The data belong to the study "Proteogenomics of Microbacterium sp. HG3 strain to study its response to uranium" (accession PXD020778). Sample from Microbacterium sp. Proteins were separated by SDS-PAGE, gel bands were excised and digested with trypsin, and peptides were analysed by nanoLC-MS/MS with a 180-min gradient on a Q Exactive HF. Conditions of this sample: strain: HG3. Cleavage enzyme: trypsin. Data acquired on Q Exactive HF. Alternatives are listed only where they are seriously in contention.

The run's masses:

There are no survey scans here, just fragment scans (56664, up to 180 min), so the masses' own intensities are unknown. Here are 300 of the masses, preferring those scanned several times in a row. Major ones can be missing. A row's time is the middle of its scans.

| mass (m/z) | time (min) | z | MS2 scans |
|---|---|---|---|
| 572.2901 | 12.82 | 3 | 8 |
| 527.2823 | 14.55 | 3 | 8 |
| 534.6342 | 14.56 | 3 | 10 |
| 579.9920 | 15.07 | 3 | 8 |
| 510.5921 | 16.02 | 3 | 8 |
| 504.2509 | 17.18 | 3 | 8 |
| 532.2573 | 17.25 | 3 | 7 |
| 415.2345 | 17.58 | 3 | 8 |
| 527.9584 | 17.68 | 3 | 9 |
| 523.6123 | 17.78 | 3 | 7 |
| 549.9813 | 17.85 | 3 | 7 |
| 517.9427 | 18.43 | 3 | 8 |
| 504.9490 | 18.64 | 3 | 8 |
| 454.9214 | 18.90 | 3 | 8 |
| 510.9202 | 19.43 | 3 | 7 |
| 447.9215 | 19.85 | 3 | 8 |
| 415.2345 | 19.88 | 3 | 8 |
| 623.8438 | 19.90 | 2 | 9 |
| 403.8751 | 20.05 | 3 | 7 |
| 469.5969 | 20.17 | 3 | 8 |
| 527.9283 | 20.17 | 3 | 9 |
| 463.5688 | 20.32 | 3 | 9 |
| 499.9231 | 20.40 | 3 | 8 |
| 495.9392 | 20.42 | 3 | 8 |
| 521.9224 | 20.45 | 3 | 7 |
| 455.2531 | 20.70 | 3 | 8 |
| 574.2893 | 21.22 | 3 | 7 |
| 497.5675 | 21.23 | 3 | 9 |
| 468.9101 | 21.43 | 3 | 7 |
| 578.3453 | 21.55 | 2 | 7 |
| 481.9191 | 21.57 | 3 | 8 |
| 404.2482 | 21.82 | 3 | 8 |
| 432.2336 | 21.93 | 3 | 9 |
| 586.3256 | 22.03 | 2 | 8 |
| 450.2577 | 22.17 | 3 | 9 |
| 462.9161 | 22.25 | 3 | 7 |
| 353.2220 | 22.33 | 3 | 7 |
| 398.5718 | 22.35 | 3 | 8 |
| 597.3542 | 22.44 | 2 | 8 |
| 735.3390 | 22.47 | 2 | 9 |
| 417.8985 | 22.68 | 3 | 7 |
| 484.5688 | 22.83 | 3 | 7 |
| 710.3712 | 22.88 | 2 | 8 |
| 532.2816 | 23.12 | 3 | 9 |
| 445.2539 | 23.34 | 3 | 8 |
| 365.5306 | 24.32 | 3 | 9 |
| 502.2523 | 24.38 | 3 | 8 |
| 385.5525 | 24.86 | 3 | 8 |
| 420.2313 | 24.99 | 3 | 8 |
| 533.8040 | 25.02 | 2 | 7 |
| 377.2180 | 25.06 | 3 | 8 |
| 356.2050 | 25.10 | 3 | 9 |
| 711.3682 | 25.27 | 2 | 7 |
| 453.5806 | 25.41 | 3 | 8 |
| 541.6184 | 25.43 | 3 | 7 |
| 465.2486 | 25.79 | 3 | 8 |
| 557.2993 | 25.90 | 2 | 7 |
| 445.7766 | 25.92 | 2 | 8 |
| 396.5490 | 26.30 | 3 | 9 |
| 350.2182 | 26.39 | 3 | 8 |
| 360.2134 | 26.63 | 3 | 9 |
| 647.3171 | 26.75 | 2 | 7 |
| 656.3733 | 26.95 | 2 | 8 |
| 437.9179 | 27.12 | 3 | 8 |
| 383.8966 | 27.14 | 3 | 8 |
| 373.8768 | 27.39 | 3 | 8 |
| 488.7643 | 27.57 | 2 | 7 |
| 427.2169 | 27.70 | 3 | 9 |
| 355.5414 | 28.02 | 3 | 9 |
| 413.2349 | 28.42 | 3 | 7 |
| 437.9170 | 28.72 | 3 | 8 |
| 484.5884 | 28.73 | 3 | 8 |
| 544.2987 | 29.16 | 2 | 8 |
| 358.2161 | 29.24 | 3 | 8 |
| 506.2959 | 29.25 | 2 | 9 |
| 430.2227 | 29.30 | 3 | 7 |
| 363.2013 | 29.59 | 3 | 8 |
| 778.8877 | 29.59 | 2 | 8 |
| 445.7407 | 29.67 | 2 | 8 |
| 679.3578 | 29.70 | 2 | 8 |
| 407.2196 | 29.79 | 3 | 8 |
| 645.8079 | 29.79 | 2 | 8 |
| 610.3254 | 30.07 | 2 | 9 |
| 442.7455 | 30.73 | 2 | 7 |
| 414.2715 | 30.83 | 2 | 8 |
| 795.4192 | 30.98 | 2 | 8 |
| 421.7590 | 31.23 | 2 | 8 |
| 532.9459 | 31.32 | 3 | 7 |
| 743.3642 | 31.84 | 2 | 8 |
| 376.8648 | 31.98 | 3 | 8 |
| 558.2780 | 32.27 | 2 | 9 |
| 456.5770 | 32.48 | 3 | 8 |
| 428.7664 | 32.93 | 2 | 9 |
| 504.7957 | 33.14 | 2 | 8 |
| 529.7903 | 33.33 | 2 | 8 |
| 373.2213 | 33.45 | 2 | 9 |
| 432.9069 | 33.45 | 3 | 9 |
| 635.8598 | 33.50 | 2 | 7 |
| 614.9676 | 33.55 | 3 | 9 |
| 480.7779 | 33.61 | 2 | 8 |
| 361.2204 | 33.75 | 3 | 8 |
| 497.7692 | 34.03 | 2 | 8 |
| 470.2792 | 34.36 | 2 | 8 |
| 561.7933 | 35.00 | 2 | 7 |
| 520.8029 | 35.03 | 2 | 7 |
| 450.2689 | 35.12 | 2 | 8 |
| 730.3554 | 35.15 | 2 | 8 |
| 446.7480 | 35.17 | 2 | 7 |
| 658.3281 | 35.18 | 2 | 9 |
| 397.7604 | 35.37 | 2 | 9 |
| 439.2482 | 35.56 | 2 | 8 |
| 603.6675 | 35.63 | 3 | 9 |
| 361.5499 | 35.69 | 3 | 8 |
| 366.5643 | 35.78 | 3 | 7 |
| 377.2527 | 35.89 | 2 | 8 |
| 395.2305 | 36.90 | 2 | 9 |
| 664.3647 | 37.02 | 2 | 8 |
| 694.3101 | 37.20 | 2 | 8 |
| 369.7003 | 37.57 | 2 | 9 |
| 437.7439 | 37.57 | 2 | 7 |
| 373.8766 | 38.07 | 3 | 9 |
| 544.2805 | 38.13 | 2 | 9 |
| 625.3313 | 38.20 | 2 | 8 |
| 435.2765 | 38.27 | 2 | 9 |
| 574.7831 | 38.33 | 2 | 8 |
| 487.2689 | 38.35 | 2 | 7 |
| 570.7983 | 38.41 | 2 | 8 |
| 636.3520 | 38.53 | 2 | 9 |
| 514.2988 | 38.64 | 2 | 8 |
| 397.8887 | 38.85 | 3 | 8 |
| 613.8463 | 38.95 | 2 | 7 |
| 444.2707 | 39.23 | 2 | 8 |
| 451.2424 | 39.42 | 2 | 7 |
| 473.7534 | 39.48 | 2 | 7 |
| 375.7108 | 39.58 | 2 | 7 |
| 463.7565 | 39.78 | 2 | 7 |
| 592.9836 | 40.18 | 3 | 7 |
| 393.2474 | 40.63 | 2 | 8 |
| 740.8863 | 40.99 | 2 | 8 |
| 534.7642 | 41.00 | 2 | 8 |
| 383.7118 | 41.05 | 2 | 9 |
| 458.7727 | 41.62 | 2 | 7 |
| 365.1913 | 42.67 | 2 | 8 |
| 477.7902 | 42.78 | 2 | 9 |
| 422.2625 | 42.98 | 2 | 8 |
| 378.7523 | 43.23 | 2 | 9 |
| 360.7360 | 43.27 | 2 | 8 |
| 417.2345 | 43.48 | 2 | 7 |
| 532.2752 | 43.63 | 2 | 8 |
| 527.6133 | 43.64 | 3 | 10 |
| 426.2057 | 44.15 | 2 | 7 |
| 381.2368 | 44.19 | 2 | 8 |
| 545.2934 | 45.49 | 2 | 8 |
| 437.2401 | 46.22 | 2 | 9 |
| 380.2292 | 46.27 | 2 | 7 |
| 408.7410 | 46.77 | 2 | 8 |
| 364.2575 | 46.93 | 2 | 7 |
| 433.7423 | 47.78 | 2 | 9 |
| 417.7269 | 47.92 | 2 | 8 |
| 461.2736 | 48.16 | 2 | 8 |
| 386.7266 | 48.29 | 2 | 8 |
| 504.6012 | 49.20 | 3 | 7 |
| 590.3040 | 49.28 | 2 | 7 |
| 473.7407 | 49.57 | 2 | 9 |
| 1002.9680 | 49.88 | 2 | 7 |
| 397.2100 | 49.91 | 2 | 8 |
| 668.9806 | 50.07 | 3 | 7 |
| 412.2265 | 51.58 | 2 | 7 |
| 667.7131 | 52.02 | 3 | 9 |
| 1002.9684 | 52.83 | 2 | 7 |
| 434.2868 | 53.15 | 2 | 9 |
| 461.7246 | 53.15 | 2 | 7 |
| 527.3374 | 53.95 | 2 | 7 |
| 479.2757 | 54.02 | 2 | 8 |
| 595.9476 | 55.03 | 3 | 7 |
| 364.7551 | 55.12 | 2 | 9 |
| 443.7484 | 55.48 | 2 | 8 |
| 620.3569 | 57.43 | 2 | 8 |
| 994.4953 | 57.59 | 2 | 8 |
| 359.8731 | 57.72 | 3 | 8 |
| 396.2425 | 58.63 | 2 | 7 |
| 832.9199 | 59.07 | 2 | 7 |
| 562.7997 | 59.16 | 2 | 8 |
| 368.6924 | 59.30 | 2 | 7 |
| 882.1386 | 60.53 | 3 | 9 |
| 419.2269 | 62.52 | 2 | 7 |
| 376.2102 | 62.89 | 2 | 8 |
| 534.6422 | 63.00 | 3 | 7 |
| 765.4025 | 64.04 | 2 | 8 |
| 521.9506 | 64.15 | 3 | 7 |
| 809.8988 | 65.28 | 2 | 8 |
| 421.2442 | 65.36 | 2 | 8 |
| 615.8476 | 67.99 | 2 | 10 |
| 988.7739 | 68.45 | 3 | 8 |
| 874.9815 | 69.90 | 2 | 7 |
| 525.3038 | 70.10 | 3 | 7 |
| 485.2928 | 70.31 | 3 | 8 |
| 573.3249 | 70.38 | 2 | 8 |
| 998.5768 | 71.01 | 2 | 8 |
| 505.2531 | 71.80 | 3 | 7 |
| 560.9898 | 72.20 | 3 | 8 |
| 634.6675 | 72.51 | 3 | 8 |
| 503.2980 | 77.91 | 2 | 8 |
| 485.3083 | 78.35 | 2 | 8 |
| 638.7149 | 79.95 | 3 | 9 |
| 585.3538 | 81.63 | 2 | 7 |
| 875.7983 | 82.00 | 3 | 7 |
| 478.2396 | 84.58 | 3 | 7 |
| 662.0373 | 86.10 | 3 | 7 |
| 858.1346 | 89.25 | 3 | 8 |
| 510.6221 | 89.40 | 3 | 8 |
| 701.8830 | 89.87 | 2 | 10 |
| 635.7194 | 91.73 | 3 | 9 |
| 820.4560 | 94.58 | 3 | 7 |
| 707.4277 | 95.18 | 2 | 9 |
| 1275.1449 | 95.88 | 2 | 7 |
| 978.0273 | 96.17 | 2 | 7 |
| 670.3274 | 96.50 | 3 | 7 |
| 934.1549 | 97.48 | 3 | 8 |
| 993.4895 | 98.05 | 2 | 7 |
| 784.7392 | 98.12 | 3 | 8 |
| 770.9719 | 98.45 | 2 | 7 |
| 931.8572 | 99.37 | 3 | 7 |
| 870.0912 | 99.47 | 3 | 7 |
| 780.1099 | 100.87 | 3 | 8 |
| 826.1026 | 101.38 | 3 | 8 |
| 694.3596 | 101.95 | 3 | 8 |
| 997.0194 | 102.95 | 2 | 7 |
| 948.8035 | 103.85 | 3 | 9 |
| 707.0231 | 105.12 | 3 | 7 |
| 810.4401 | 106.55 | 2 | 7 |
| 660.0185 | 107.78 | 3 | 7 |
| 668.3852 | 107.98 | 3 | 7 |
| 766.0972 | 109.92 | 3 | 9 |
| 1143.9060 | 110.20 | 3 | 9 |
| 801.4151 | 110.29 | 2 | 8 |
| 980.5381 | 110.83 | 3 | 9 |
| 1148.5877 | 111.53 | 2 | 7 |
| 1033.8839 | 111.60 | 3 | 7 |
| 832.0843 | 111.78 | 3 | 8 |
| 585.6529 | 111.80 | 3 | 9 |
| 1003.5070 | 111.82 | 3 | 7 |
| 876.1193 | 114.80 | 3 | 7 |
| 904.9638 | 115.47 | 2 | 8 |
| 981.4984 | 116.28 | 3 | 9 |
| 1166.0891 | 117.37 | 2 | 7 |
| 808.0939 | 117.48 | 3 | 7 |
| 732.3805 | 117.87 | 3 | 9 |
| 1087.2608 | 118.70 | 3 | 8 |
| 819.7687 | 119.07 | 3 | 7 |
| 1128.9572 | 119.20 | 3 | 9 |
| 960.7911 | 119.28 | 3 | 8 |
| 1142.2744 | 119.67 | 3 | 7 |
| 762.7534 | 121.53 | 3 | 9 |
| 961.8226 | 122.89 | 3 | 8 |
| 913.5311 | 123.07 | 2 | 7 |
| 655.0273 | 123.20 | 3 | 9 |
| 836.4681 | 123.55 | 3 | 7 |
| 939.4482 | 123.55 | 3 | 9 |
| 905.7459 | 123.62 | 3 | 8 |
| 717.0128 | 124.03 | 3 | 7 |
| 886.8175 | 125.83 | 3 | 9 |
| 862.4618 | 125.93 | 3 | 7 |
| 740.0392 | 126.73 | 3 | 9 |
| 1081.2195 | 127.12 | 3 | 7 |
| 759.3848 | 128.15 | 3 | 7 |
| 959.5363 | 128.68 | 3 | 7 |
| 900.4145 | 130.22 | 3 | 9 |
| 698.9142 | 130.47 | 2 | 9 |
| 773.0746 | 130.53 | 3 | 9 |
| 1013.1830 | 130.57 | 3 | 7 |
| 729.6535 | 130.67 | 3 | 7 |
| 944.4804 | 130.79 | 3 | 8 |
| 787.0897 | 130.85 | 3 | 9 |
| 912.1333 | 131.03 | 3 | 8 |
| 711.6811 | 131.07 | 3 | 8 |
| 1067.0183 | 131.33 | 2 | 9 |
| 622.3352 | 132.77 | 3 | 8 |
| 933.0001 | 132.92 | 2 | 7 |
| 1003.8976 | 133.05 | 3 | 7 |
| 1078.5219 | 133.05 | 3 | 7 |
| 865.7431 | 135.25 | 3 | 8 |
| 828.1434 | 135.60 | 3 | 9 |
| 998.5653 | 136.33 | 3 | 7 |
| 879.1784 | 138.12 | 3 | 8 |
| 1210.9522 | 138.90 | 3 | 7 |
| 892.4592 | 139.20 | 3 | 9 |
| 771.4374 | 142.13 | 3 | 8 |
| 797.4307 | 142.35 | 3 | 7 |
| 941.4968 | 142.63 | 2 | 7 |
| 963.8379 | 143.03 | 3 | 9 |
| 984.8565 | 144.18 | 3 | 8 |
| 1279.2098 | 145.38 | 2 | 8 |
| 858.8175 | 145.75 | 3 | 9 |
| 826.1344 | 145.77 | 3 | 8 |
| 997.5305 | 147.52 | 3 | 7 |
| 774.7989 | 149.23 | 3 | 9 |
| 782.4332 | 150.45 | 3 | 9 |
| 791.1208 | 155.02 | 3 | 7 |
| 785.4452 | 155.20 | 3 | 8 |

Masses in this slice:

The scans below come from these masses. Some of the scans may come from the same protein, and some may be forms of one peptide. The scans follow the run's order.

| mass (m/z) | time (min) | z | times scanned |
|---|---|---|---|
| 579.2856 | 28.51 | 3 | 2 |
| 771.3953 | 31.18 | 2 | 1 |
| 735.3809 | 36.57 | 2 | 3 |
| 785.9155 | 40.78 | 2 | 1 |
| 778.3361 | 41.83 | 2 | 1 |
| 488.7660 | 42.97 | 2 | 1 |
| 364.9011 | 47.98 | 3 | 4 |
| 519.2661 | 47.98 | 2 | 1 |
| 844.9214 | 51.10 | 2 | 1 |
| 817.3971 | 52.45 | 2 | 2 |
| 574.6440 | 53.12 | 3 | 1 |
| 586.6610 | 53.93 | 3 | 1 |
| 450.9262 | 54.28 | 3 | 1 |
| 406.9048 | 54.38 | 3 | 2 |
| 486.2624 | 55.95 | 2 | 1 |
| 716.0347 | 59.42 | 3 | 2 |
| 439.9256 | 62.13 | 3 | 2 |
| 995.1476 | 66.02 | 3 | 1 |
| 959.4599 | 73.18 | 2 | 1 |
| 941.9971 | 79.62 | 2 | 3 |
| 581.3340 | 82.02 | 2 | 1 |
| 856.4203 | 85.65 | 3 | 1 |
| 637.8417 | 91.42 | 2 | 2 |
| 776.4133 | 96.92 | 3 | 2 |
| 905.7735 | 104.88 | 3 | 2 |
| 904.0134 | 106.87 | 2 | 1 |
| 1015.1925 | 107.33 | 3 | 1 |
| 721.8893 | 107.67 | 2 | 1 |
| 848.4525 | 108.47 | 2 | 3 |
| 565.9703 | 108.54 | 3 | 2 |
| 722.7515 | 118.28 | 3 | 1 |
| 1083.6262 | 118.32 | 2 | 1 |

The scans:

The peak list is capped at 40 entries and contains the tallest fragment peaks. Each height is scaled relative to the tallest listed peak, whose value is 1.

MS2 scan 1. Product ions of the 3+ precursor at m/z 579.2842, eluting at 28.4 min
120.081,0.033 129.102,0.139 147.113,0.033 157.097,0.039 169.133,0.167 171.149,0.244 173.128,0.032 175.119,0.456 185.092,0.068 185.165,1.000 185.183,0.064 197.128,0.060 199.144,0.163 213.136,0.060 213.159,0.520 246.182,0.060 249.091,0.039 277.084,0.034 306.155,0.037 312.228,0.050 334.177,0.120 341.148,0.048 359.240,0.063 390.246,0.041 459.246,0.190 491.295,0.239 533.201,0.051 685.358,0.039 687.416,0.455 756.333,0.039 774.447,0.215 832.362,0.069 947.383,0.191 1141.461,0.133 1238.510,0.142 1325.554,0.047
Assignments: y1 +R 175.119, y3 +FH 459.246, y6 +EED 832.362, y7 +D 947.383, y9 +GH 1141.461, y10 +P 1238.510, y11 +S 1325.554, b2 +IV 213.159, b3 +V 312.228, a2 185.165, internal-SP-CO 157.097, internal-VV-CO 171.149, internal-SP 185.092, internal-VV 199.144, Imm-F 120.081
Peptide candidates: {"IVVVSPGHDEEDFHR": 0.99}
Likely interfering peptide: M[Oxidation]EQQIDSLSPVTSKR [z=3] - b2 277.084, y3 390.246, y4 491.295, b4 533.201, y6 687.416, y7 774.447

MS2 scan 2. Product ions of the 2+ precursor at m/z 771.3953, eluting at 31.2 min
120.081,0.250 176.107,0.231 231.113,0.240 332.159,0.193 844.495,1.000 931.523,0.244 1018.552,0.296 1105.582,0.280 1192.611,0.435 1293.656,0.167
Assignments: y8 844.495, y9 +S 931.523, y10 +S 1018.552, y11 +S 1105.582, y12 +S 1192.611, y13 +T 1293.656, b2-H2O 231.113, b3-H2O 332.159, Imm-F 120.081
Peptide candidates: {"FTTSSSSPTVTVATR": 0.90}

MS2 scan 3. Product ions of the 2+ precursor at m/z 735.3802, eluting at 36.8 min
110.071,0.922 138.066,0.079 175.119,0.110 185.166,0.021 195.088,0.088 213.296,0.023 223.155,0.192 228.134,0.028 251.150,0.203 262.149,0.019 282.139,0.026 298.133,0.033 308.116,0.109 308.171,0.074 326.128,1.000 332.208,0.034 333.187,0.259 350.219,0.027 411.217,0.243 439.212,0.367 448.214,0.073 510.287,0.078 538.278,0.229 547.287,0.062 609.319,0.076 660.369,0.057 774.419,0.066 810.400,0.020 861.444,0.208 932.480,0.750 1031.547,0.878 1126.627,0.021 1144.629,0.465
Assignments: y1 +R 175.119, y2 +S 262.149, y3 +A 333.187, y4 +D 448.214, y5 +V 547.287, y6 +I 660.369, y7 +N 774.419, y8 +S 861.444, y9 +A 932.480, y10 +V 1031.547, y11 +L 1144.629, b3 +MGH 326.128, b4 +L 439.212, b5 +V 538.278, b6 +A 609.319, b8 +SN 810.400, y11-H2O 1126.627, b3-H2O 308.116, a3 298.133, a4 411.217, a5 510.287, internal-GH 195.088, internal-HL-CO 223.155, internal-NI 228.134, internal-HL 251.150, internal-GHL 308.171, internal-HLV 350.219, Imm-H 110.071
Peptide candidates: {"MGHLVASNIVDASR": 0.99}
Protein: FAD-dependent oxidoreductase (NMQ05_14310, A0ACD4B479, Microbacterium maritypicum)

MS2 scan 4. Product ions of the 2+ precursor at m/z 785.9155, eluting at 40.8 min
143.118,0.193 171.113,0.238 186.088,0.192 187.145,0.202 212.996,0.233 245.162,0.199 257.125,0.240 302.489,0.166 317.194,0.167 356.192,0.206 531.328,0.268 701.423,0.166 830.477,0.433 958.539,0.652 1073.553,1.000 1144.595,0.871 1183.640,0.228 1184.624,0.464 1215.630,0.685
Assignments: y3 +AAR 317.194, y5 +TL 531.328, y7 +AV 701.423, y8 +E 830.477, y10 +GA 958.539, y11 +D 1073.553, y12 +A 1144.595, y13 +A 1215.630, b2 +VA 171.113, b4 +GQ 356.192, a2 143.118, internal-GQ 186.088, internal-AGQ 257.125
Peptide candidates: {"VAGQAADGAEAVTLAAR": 0.99}

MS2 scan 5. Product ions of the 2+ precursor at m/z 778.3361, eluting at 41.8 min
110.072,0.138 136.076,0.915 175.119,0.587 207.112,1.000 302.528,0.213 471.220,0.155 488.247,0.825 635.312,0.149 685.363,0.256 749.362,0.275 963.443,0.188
Assignments: y1 +R 175.119, y4 +PTD 488.247, y5 +F 635.312, y6 +N 749.362, y8 +DV 963.443, y4-NH3 471.220, a2 207.112, Imm-Y 136.076
Peptide candidates: {"AYENDDVNFPTDR": 0.90}
Protein: HTH cro/C1-type domain-containing protein (MLI01_04150, A0A4Y4B4X3, Microbacterium maritypicum)

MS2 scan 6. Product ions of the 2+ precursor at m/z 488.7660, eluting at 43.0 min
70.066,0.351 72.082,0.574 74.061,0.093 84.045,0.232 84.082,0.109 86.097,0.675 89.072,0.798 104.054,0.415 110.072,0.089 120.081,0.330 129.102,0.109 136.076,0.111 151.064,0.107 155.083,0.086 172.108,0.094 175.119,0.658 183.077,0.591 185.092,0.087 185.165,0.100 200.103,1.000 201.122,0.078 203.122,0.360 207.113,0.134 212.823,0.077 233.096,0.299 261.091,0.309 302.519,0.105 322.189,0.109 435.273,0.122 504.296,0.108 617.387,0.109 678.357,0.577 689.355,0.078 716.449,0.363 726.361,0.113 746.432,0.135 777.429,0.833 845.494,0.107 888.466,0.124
Assignments: y1 +R 175.119, y2 +F 322.189, y3 +L 435.273, y5 +NE 678.357, y6 +V 777.429, b2 +AQ 200.103, y7-NH3 888.466, b2-NH3 183.077, a2 172.108, Imm-V 72.082, Imm-E-H2O 84.045, Imm-L/I 86.097, Imm-F 120.081
Peptide candidates: {"AQVNELFR": 0.99}

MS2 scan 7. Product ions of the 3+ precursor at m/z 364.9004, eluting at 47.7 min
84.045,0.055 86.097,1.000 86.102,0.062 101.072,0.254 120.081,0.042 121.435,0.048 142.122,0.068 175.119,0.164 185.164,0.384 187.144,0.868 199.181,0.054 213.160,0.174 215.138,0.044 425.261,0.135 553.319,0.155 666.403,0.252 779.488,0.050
Assignments: y1 +R 175.119, y3 +HL 425.261, y4 +Q 553.319, y5 +L 666.403, y6 +L 779.488, b2 +TI 215.138, a2 187.144, internal-IV-CO 185.164, internal-IV 213.160, Imm-Q-NH3 84.045, Imm-L/I 86.097, Imm-Q 101.072
Peptide candidates: {"TIVLLQHLR": 0.99}

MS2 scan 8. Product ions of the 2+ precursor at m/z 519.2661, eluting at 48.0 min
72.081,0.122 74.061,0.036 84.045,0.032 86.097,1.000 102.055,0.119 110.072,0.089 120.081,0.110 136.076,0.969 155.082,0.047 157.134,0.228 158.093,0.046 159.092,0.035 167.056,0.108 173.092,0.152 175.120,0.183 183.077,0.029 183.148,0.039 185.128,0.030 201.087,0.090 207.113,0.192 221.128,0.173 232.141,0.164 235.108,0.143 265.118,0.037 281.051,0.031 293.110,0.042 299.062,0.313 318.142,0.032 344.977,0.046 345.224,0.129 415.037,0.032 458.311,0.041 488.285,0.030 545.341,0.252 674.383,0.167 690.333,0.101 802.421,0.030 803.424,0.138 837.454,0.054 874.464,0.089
Assignments: y1 +R 175.120, y2 +G 232.141, y3 +L 345.224, y4 +I 458.311, y5 +S 545.341, y6 +E 674.383, y7 +Y 837.454, b2 +EA 201.087, y1-NH3 158.093, b2-H2O 183.077, a1 102.055, a2 173.092, internal-AY-CO 207.113, internal-AY 235.108, Imm-E-H2O 84.045, Imm-L/I 86.097, Imm-Y 136.076
Peptide candidates: {"EAYESILGR": 0.99}

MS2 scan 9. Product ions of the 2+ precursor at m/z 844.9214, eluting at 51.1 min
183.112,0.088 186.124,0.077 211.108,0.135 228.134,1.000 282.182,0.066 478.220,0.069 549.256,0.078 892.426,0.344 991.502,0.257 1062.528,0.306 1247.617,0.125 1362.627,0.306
Assignments: y4 478.220, y5 +A 549.256, y8 +TLE 892.426, y9 +V 991.502, y10 +A 1062.528, y12 +GQ 1247.617, y13 +D 1362.627, b2 +LN 228.134, b2-NH3 211.108
Peptide candidates: {"LNVDGQAVTLEASDEK": 0.99}

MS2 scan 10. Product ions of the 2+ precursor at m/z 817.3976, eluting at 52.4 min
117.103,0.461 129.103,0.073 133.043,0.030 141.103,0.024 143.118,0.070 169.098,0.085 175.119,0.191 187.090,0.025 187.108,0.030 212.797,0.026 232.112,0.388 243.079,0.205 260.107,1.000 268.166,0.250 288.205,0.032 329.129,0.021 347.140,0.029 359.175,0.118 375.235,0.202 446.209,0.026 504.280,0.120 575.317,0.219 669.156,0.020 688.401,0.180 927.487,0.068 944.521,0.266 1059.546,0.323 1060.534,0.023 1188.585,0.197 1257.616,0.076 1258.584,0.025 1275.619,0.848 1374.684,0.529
Assignments: y1 +R 175.119, y2 +L 288.205, y3 +S 375.235, y4 +E 504.280, y5 +A 575.317, y6 +L 688.401, y8 +QQ 944.521, y9 +D 1059.546, y10 +E 1188.585, y11 +S 1275.619, y12 +V 1374.684, b2 +VC[Carbamidomethyl] 260.107, b3 +V 359.175, b4 +S 446.209, y8-NH3 927.487, y11-H2O 1257.616, y11-NH3 1258.584, a2 232.112, internal-VS-H2O 169.098, internal-VS 187.108, internal-C[Carbamidomethyl]VS-H2O 329.129, internal-C[Carbamidomethyl]VS 347.140, Imm-C(cam) 133.043
Peptide candidates: {"VC[Carbamidomethyl]VSEDQQLAESLR": 0.99}

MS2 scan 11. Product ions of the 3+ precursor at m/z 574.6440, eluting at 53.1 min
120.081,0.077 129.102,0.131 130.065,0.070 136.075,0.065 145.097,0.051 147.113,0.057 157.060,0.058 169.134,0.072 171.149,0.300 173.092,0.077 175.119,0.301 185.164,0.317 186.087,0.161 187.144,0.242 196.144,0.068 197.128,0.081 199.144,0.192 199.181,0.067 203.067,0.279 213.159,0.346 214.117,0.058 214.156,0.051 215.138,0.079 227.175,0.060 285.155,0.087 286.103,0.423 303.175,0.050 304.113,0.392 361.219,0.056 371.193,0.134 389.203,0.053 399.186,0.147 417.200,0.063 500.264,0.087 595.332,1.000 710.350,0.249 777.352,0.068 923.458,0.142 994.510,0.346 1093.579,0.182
Assignments: y1 +R 175.119, y3 +SV 361.219, y5 +PH 595.332, y6 +D 710.350, y8 +NV 923.458, y9 +A 994.510, y10 +V 1093.579, b2 +SD 203.067, b3 +T 304.113, b4 +I 417.200, b3-H2O 286.103, b4-H2O 399.186, a4 389.203, internal-VV-CO 171.149, internal-IV-CO 185.164, internal-AN 186.087, internal-TI-CO 187.144, internal-TI-H2O 197.128, internal-VV 199.144, internal-II-CO 199.181, internal-IV 213.159, internal-NV 214.117, internal-TI 215.138, internal-II 227.175, internal-VAN 285.155
Peptide candidates: {"SDTIIVVANVDPHSVR": 0.99}

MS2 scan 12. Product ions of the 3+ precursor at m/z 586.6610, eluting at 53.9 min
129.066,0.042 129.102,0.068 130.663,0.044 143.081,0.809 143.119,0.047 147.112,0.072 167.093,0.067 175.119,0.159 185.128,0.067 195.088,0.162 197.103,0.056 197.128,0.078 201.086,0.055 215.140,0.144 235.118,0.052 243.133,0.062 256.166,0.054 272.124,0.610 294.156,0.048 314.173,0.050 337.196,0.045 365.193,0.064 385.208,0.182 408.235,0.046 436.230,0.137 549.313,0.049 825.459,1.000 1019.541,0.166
Assignments: y1 +R 175.119, y8 825.459, y10 +GH 1019.541, b2 +AA 143.081, b3 +E 272.124, b4 +I 385.208, internal-GH-CO 167.093, internal-LA 185.128, internal-GH 195.088, internal-LT-H2O 197.128, internal-AE 201.086, internal-LT 215.140, internal-HP 235.118, internal-EI 243.133, internal-LAA 256.166, internal-VGH 294.156, internal-AEI 314.173, internal-AVGH 365.193
Peptide candidates: {"AAEILAAVGHPGGPLTQR": 0.90}
Protein: HTH cro/C1-type domain-containing protein (MLI01_04150, A0A4Y4B4X3, Microbacterium maritypicum)

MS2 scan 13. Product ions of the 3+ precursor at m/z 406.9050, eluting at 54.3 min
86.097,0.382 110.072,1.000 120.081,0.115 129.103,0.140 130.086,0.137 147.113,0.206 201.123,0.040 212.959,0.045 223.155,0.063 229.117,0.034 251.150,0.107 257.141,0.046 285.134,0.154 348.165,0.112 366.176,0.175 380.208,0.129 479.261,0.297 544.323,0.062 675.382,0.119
Assignments: y1 +K 147.113, y4 +HFL 544.323, b2 +HL 251.150, b3 +D 366.176, b4 +I 479.261, b6 +PV 675.382, y1-H2O 129.103, y1-NH3 130.086, b3-H2O 348.165, a2 223.155, internal-LD-CO 201.123, internal-LD 229.117, internal-HF-CO 257.141, internal-HF 285.134, Imm-L/I 86.097, Imm-H 110.072, Imm-F 120.081
Peptide candidates: {"HLDIPVHFLK": 0.99}
Protein: HTH cro/C1-type domain-containing protein (MLI01_04150, A0A4Y4B4X3, Microbacterium maritypicum)

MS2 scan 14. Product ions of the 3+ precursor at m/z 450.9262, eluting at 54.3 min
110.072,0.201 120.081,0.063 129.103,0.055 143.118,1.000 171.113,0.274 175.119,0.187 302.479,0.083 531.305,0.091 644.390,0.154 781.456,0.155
Assignments: y1 +R 175.119, y4 +VAW 531.305, y5 +L 644.390, y6 +H 781.456, b2 +GI 171.113, a2 143.118, Imm-H 110.072
Peptide candidates: {"GIVAGTAHLVAWR": 0.90}

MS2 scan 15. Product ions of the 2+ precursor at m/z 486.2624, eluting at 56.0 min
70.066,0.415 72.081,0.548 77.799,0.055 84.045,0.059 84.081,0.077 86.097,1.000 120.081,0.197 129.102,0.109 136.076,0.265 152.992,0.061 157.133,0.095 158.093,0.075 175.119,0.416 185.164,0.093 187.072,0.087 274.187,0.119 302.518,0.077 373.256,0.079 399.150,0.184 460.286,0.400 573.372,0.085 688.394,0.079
Assignments: y1 +R 175.119, y2 +V 274.187, y3 +V 373.256, y4 +S 460.286, y5 +L 573.372, y6 +D 688.394, b4 399.150, y1-NH3 158.093, a1 84.045, internal-AD 187.072, Imm-V 72.081, Imm-L/I 86.097
Peptide candidates: {"[Gln->pyro-Glu]-QTADLSVVR": 0.99}

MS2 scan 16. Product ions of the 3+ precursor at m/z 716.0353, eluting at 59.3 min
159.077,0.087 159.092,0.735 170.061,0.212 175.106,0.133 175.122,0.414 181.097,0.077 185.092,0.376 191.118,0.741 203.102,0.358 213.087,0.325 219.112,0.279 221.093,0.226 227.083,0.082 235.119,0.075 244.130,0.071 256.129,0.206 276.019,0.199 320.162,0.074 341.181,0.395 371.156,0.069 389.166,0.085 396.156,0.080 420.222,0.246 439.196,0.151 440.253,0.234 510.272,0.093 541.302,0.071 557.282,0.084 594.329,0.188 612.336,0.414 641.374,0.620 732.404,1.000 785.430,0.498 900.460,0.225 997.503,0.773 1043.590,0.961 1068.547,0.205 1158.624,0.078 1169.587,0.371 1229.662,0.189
Assignments: y1 +R 175.122, y6 641.374, y8 +GS 785.430, y9 +D 900.460, y10 +P 997.503, y11 +A 1068.547, y12 +T 1169.587, b2 +AF 219.112, b4 +YG 439.196, a2 191.118, internal-YGV 320.162, internal-PDK 341.181, internal-VPDK 440.253, internal-PDKVT 541.302, internal-PDKVTA 612.336
Peptide candidates: {"AFYGVPDKVTAPDGSPINAAR": 0.90}
Protein: 5'-3' exonuclease (F6W70_10170, A0AAD3X5B6, Microbacterium maritypicum)

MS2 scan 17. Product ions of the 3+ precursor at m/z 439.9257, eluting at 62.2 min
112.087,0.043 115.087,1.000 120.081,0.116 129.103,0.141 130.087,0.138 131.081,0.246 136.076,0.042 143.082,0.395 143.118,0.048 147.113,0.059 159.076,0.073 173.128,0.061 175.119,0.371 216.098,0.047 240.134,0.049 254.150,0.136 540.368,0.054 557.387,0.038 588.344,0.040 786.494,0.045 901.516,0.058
Assignments: y1 +R 175.119, y4 +LIR 557.387, y10++ 588.344, b2 +AA 143.082, y4-NH3 540.368, y6-NH3 786.494, y7-NH3 901.516, a2 115.087, internal-AGS 216.098, Imm-R-NH3 112.087, Imm-F 120.081
Peptide candidates: {"AAGSLDFVLIRR": 0.90}
Protein: Uncharacterized protein (MLI01_23430, A0A4Y4B6Q4, Microbacterium maritypicum)

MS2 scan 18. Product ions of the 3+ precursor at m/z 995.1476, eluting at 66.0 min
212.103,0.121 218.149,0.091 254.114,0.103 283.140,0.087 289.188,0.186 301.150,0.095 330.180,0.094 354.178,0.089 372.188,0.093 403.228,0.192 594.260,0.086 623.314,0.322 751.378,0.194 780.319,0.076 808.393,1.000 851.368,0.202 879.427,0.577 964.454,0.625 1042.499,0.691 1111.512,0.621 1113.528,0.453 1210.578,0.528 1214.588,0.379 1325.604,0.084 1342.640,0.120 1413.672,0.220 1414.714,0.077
Assignments: y2 +AK 218.149, y3 +A 289.188, y4 +N 403.228, y6 +GY 623.314, y8 +GA 751.378, y9 +G 808.393, y10 +A 879.427, y11 +Y 1042.499, y12 +A 1113.528, y13 +T 1214.588, y14 +Q 1342.640, y15 +A 1413.672, b7 594.260, b9 +AD 780.319, b10 +A 851.368, b11 +L 964.454, b12 +F 1111.512, b13 +V 1210.578, y14-NH3 1325.604, internal-AQT-H2O 283.140, internal-AQT 301.150, internal-TAAQ 372.188
Peptide candidates: {"AAAADGHADALFVTSTAAQTAYAGGAGYNAAK": 0.99}

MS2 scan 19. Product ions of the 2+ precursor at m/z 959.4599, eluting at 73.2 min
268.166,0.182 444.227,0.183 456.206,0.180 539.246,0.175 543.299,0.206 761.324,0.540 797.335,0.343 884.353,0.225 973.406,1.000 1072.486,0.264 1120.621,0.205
Assignments: y8 761.324, y10 +PD 973.406, y11 +V 1072.486, b4 444.227, b5 +V 543.299, internal-PASAE 456.206, internal-PDPASA 539.246
Peptide candidates: {"LAC[Carbamidomethyl]VVTTTVPDPASAEESA": 0.90}

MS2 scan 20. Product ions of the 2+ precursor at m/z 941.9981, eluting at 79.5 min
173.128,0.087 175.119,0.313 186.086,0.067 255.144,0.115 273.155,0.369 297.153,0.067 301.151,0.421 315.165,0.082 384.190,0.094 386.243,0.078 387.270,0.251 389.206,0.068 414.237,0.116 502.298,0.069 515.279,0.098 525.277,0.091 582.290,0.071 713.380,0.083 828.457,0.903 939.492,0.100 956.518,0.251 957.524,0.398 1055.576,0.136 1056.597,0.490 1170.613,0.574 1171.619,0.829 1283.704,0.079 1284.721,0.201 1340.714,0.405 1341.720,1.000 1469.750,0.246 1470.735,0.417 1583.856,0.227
Assignments: y1 +R 175.119, y3 +VL 387.270, y4 +D 502.298, y8 828.457, y9 +Q 956.518, y10 +V 1055.576, y11 +D 1170.613, y12 +I 1283.704, y13 +G 1340.714, y14 +E 1469.750, b4 301.151, b5 +L 414.237, b8 +EGI 713.380, y9-NH3 939.492, b7-H2O 582.290, a4 273.155, a5 386.243, internal-QPA 297.153, internal-QPAS 384.190, y11 M+1 1171.619
Peptide candidates: {"GSGVLEGIDVQPASADVLR": 0.99}

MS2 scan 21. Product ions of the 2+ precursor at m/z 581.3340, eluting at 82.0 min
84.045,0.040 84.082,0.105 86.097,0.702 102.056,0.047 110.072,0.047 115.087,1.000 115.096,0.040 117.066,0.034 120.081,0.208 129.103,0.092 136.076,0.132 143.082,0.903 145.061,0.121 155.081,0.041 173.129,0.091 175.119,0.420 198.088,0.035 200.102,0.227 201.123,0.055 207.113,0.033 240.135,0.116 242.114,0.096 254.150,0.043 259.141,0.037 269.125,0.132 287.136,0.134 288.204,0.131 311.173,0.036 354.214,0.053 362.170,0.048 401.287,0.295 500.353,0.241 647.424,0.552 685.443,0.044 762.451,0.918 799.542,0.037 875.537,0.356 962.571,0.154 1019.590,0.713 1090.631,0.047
Against scan 17, this peptide measures about 156.10 Da lighter. The peaks in common include that scan's b2 and y1. Shifted by that mass: that scan's y4 to 401.287 (y3 here).
Assignments: y1 +R 175.119, y2 +I 288.204, y3 +L 401.287, y4 +V 500.353, y5 +F 647.424, y6 +D 762.451, y7 +L 875.537, y8 +S 962.571, y9 +G 1019.590, y10 +A 1090.631, b2 +AA 143.082, b3 +G 200.102, b4 +S 287.136, b4-H2O 269.125, a2 115.087, a4 259.141, internal-GS-CO 117.066, internal-GS 145.061, internal-SL-CO 173.129, internal-SL 201.123, internal-DFV 362.170, Imm-L/I 86.097, Imm-F 120.081
Peptide candidates: {"AAGSLDFVLIR": 0.99}
Protein: Uncharacterized protein (MLI01_23430, A0A4Y4B6Q4, Microbacterium maritypicum)

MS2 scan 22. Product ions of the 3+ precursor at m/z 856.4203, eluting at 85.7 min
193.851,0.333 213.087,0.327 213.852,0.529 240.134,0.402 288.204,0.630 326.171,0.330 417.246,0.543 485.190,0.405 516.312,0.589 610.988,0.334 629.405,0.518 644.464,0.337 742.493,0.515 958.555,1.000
Assignments: y2 +IR 288.204, y3 +E 417.246, y4 +V 516.312, y5 +L 629.405, y6 +L 742.493, y8 +SE 958.555, internal-PAA 240.134, internal-EEPE 485.190
Peptide candidates: {"GTPAEEPEEEPAAATESELLVEIR": 0.90}

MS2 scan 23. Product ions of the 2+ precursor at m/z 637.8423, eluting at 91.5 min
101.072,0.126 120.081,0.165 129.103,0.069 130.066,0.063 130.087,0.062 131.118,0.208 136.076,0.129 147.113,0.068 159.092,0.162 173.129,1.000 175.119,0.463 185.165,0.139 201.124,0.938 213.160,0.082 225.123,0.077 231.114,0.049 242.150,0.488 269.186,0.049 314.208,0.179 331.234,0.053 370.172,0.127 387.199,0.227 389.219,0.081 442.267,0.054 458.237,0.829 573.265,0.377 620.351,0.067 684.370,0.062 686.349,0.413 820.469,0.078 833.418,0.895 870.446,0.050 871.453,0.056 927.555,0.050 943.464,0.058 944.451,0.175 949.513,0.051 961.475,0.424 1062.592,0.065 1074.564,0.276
Assignments: y1 +R 175.119, y3 +PD 387.199, y4 +A 458.237, y5 +D 573.265, y6 +L 686.349, y7 +F 833.418, y8 +Q 961.475, y9 +L 1074.564, b2 +SL 201.124, b3 +L 314.208, b4 +Q 442.267, y3-NH3 370.172, y8-H2O 943.464, y8-NH3 944.451, b8-NH3 871.453, a2 173.129, internal-LQ 242.150, internal-LQF 389.219, Imm-Q 101.072, Imm-F 120.081
Peptide candidates: {"SLLQFLDAPDR": 0.99}

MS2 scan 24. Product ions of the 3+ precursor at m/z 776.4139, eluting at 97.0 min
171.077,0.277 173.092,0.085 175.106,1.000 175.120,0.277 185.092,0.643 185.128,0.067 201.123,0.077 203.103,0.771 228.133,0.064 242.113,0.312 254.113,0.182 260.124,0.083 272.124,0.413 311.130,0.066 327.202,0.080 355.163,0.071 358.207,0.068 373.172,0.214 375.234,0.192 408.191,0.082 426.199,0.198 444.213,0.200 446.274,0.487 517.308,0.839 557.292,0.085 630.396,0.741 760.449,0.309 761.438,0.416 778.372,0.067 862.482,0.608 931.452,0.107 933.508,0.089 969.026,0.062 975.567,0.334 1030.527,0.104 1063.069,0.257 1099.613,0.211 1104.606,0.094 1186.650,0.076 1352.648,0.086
Assignments: y1 +R 175.120, y3 +SL 375.234, y4 +A 446.274, y5 +A 517.308, y6 +L 630.396, y7 +M 761.438, y8 +T 862.482, y9 +L 975.567, y10 +E 1104.606, y16++ 933.508, y17++ +A 969.026, y19++ +ST 1063.069, b2 +TT 203.103, b12 1352.648, y3-NH3 358.207, b2-H2O 185.092, b3-H2O 272.124, b4-H2O 373.172, b5-H2O 444.213, b6-H2O 557.292, a2 175.106, internal-TA 173.092, internal-AL 185.128, internal-SL 201.123, internal-STA-H2O 242.113, internal-STA 260.124
Peptide candidates: {"TTSTALLTDRYELTMLAASLR": 0.99}
Protein: Nicotinate phosphoribosyltransferase (MLI01_11820, A0A4Y4B7V3, Microbacterium maritypicum)

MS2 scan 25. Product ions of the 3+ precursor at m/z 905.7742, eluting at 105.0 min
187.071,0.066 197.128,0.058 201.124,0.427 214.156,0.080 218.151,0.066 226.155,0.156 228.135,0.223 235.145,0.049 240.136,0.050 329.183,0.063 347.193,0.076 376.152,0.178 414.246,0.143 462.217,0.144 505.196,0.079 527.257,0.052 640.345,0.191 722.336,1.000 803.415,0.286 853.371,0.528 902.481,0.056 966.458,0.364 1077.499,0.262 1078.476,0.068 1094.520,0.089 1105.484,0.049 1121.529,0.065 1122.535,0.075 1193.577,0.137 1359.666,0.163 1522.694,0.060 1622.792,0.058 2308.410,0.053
Assignments: y2 +AK 218.151, y3 +E 347.193, y4 +D 462.217, y6 +PY 722.336, y7 +M 853.371, y8 +I 966.458, y9 +Q 1094.520, y10 +V 1193.577, b2 +SI 201.124, b12 1359.666, b13 +Y 1522.694, y3-H2O 329.183, y9-NH3 1077.499, internal-AD 187.071, internal-PK 226.155, internal-VQ 228.135, internal-PYD 376.152, internal-PYDE 505.196, internal-PKWDL 640.345, internal-PKWDLY 803.415
Peptide candidates: {"SIADGEFPKWDLYVQIMPYDEAK": 0.90}

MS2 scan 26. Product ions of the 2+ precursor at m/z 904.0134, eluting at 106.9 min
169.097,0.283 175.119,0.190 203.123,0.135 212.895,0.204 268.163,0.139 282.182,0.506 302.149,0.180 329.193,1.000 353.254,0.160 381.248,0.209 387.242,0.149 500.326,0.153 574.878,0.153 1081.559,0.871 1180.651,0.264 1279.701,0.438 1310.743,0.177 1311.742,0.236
Assignments: y1 +R 175.119, y3 +PG 329.193, y11 1081.559, y13 +VV 1279.701, b3 +FGP 302.149, internal-GPLI 381.248
Peptide candidates: {"FGPLIVVPEALAVGDPGR": 0.90}

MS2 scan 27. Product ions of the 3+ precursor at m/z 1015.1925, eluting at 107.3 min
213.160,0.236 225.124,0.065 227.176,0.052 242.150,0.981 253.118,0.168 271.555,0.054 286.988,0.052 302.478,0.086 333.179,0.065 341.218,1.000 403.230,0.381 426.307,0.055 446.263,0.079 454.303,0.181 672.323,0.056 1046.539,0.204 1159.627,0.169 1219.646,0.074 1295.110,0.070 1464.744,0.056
Assignments: y3 +LDR 403.230, b2 +LQ 242.150, b3 +V 341.218, b4 +I 454.303, b2-NH3 225.124, a4 426.307, internal-VI 213.160
Peptide candidates: {"LQVIVGNDGGGTIFDALEVASSARPGDLDR with an M+1 precursor": 0.60, "something unlisted": 0.40}

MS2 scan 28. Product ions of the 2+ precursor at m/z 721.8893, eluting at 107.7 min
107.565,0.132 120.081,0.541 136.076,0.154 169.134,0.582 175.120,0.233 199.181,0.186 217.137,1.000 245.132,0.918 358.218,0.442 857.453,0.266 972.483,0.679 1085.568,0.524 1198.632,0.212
Assignments: y1 +R 175.120, y7 857.453, y8 +D 972.483, y9 +L 1085.568, y10 +L 1198.632, b2 +LM 245.132, b3 +L 358.218, a2 217.137, Imm-F 120.081, Imm-Y 136.076
Peptide candidates: {"LMLLDTASLYFR": 0.90}
Protein: 5'-3' exonuclease (F6W70_10170, A0AAD3X5B6, Microbacterium maritypicum)

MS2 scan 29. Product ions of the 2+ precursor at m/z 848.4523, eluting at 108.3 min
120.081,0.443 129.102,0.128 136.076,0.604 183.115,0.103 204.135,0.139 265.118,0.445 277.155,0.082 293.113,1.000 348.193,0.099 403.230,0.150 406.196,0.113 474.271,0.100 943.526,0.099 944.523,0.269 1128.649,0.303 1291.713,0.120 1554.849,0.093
Assignments: y2 +GK 204.135, y4 +AQ 403.230, y5 +A 474.271, y9 943.526, b2 +YE 293.113, b3 +I 406.196, y1-H2O 129.102, a2 265.118, internal-IY 277.155, internal-IYA 348.193, Imm-Y 136.076
Peptide candidates: {"YEIYAIINELAAQGK": 0.90}

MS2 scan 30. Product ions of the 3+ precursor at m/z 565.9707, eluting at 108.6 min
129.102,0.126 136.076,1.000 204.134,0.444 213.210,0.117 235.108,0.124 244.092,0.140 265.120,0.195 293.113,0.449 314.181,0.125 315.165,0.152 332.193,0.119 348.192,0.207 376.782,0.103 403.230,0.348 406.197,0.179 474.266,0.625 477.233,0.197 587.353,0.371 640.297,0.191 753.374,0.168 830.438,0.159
Same neutral mass as scan 29, in a different charge state and at about the same time. The peaks in common include that scan's b2, b3, y2, y4 and y5.
Assignments: y2 +GK 204.134, y3 +Q 332.193, y4 +A 403.230, y5 +A 474.266, y6 +L 587.353, y8 +NE 830.438, b2 +YE 293.113, b3 +I 406.197, b5 +YA 640.297, b6 +I 753.374, y1-H2O 129.102, y3-H2O 314.181, y3-NH3 315.165, a2 265.120, internal-YA 235.108, internal-NE 244.092, internal-IYA 348.192, internal-EIYA 477.233, Imm-Y 136.076
Peptide candidates: {"YEIYAIINELAAQGK": 0.99}

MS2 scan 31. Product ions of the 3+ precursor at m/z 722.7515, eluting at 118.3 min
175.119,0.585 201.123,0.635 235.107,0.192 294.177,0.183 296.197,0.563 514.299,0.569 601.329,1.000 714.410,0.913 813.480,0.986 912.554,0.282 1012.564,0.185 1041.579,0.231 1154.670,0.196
Assignments: y1 +R 175.119, y4 +PIE 514.299, y5 +S 601.329, y6 +L 714.410, y7 +V 813.480, y8 +V 912.554, y9 +E 1041.579, y10 +L 1154.670, b2 +VT 201.123, b9 1012.564, b3-H2O 296.197
Peptide candidates: {"VTLLLDQTQLEVVLSPIER": 0.99}
Protein: Uncharacterized protein (MLI01_23430, A0A4Y4B6Q4, Microbacterium maritypicum)

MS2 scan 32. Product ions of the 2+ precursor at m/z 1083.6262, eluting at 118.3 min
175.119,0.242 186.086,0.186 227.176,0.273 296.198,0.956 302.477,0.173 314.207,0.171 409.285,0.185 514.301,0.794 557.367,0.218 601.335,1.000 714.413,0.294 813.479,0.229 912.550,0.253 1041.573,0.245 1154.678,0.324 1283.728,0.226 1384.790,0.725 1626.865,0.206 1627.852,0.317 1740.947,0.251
Same neutral mass as scan 31, in a different charge state and at about the same time. Recurring here: that scan's y1, y4, y5, y6, y7, y8 and y10.
Assignments: y1 +R 175.119, y4 +PIE 514.301, y5 +S 601.335, y6 +L 714.413, y7 +V 813.479, y8 +V 912.550, y10 +LE 1154.678, y14 1626.865, b3 +VTL 314.207, b3-H2O 296.198, b4-H2O 409.285, internal-LL 227.176
Peptide candidates: {"VTLLLDQTQLEVVLSPIER": 0.99}
Protein: Uncharacterized protein (MLI01_23430, A0A4Y4B6Q4, Microbacterium maritypicum)

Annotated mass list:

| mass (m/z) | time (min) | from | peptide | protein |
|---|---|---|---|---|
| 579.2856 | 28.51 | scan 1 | IVVVSPGHDEEDFHR | - |
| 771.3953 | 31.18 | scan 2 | FTTSSSSPTVTVATR | - |
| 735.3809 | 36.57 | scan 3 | MGHLVASNIVDASR | FAD-dependent oxidoreductase (A0ACD4B479) |
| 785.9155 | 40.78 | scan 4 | VAGQAADGAEAVTLAAR | - |
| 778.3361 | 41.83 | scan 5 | AYENDDVNFPTDR | HTH cro/C1-type domain-containing protein (A0A4Y4B4X3) |
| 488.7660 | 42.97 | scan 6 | AQVNELFR | - |
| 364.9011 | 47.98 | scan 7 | TIVLLQHLR | - |
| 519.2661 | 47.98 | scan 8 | EAYESILGR | - |
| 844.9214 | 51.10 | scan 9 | LNVDGQAVTLEASDEK | - |
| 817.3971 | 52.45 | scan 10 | VC[Carbamidomethyl]VSEDQQLAESLR | - |
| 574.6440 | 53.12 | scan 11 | SDTIIVVANVDPHSVR | - |
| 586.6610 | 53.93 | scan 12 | AAEILAAVGHPGGPLTQR | HTH cro/C1-type domain-containing protein (A0A4Y4B4X3) |
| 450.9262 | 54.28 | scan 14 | GIVAGTAHLVAWR | - |
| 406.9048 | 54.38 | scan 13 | HLDIPVHFLK | HTH cro/C1-type domain-containing protein (A0A4Y4B4X3) |
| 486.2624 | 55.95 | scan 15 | [Gln->pyro-Glu]-QTADLSVVR | - |
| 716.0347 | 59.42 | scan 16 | AFYGVPDKVTAPDGSPINAAR | 5'-3' exonuclease (A0AAD3X5B6) |
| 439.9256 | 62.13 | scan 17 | AAGSLDFVLIRR | Uncharacterized protein (A0A4Y4B6Q4) |
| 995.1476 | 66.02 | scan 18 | AAAADGHADALFVTSTAAQTAYAGGAGYNAAK | - |
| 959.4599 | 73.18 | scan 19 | LAC[Carbamidomethyl]VVTTTVPDPASAEESA | - |
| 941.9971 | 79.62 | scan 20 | GSGVLEGIDVQPASADVLR | - |
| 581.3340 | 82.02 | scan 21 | AAGSLDFVLIR | Uncharacterized protein (A0A4Y4B6Q4) |
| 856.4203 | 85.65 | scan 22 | GTPAEEPEEEPAAATESELLVEIR | - |
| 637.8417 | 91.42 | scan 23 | SLLQFLDAPDR | - |
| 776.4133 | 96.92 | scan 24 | TTSTALLTDRYELTMLAASLR | Nicotinate phosphoribosyltransferase (A0A4Y4B7V3) |
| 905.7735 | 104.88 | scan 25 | SIADGEFPKWDLYVQIMPYDEAK | - |
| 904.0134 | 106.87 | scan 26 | FGPLIVVPEALAVGDPGR | - |
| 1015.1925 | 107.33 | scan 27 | LQVIVGNDGGGTIFDALEVASSARPGDLDR with an M+1 precursor (uncertain) | - |
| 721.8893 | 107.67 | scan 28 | LMLLDTASLYFR | 5'-3' exonuclease (A0AAD3X5B6) |
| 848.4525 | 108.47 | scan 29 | YEIYAIINELAAQGK | - |
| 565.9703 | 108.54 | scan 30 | YEIYAIINELAAQGK | - |
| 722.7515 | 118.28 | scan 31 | VTLLLDQTQLEVVLSPIER | Uncharacterized protein (A0A4Y4B6Q4) |
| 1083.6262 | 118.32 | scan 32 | VTLLLDQTQLEVVLSPIER | Uncharacterized protein (A0A4Y4B6Q4) |

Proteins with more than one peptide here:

- Scans 5, 12 and 13: 3 peptides of HTH cro/C1-type domain-containing protein (MLI01_04150, A0A4Y4B4X3, Microbacterium maritypicum). These scans cover residues 166-183, 314-323 and 333-345 of its 483 residues.
- Scans 16 and 28: 2 peptides of 5'-3' exonuclease (F6W70_10170, A0AAD3X5B6, Microbacterium maritypicum). These scans cover residues 5-37 of its 312 residues.
- Scans 17, 21, 31 and 32: 3 peptides of Uncharacterized protein (MLI01_23430, A0A4Y4B6Q4, Microbacterium maritypicum). These scans cover residues 29-47 and 97-108 of its 176 residues.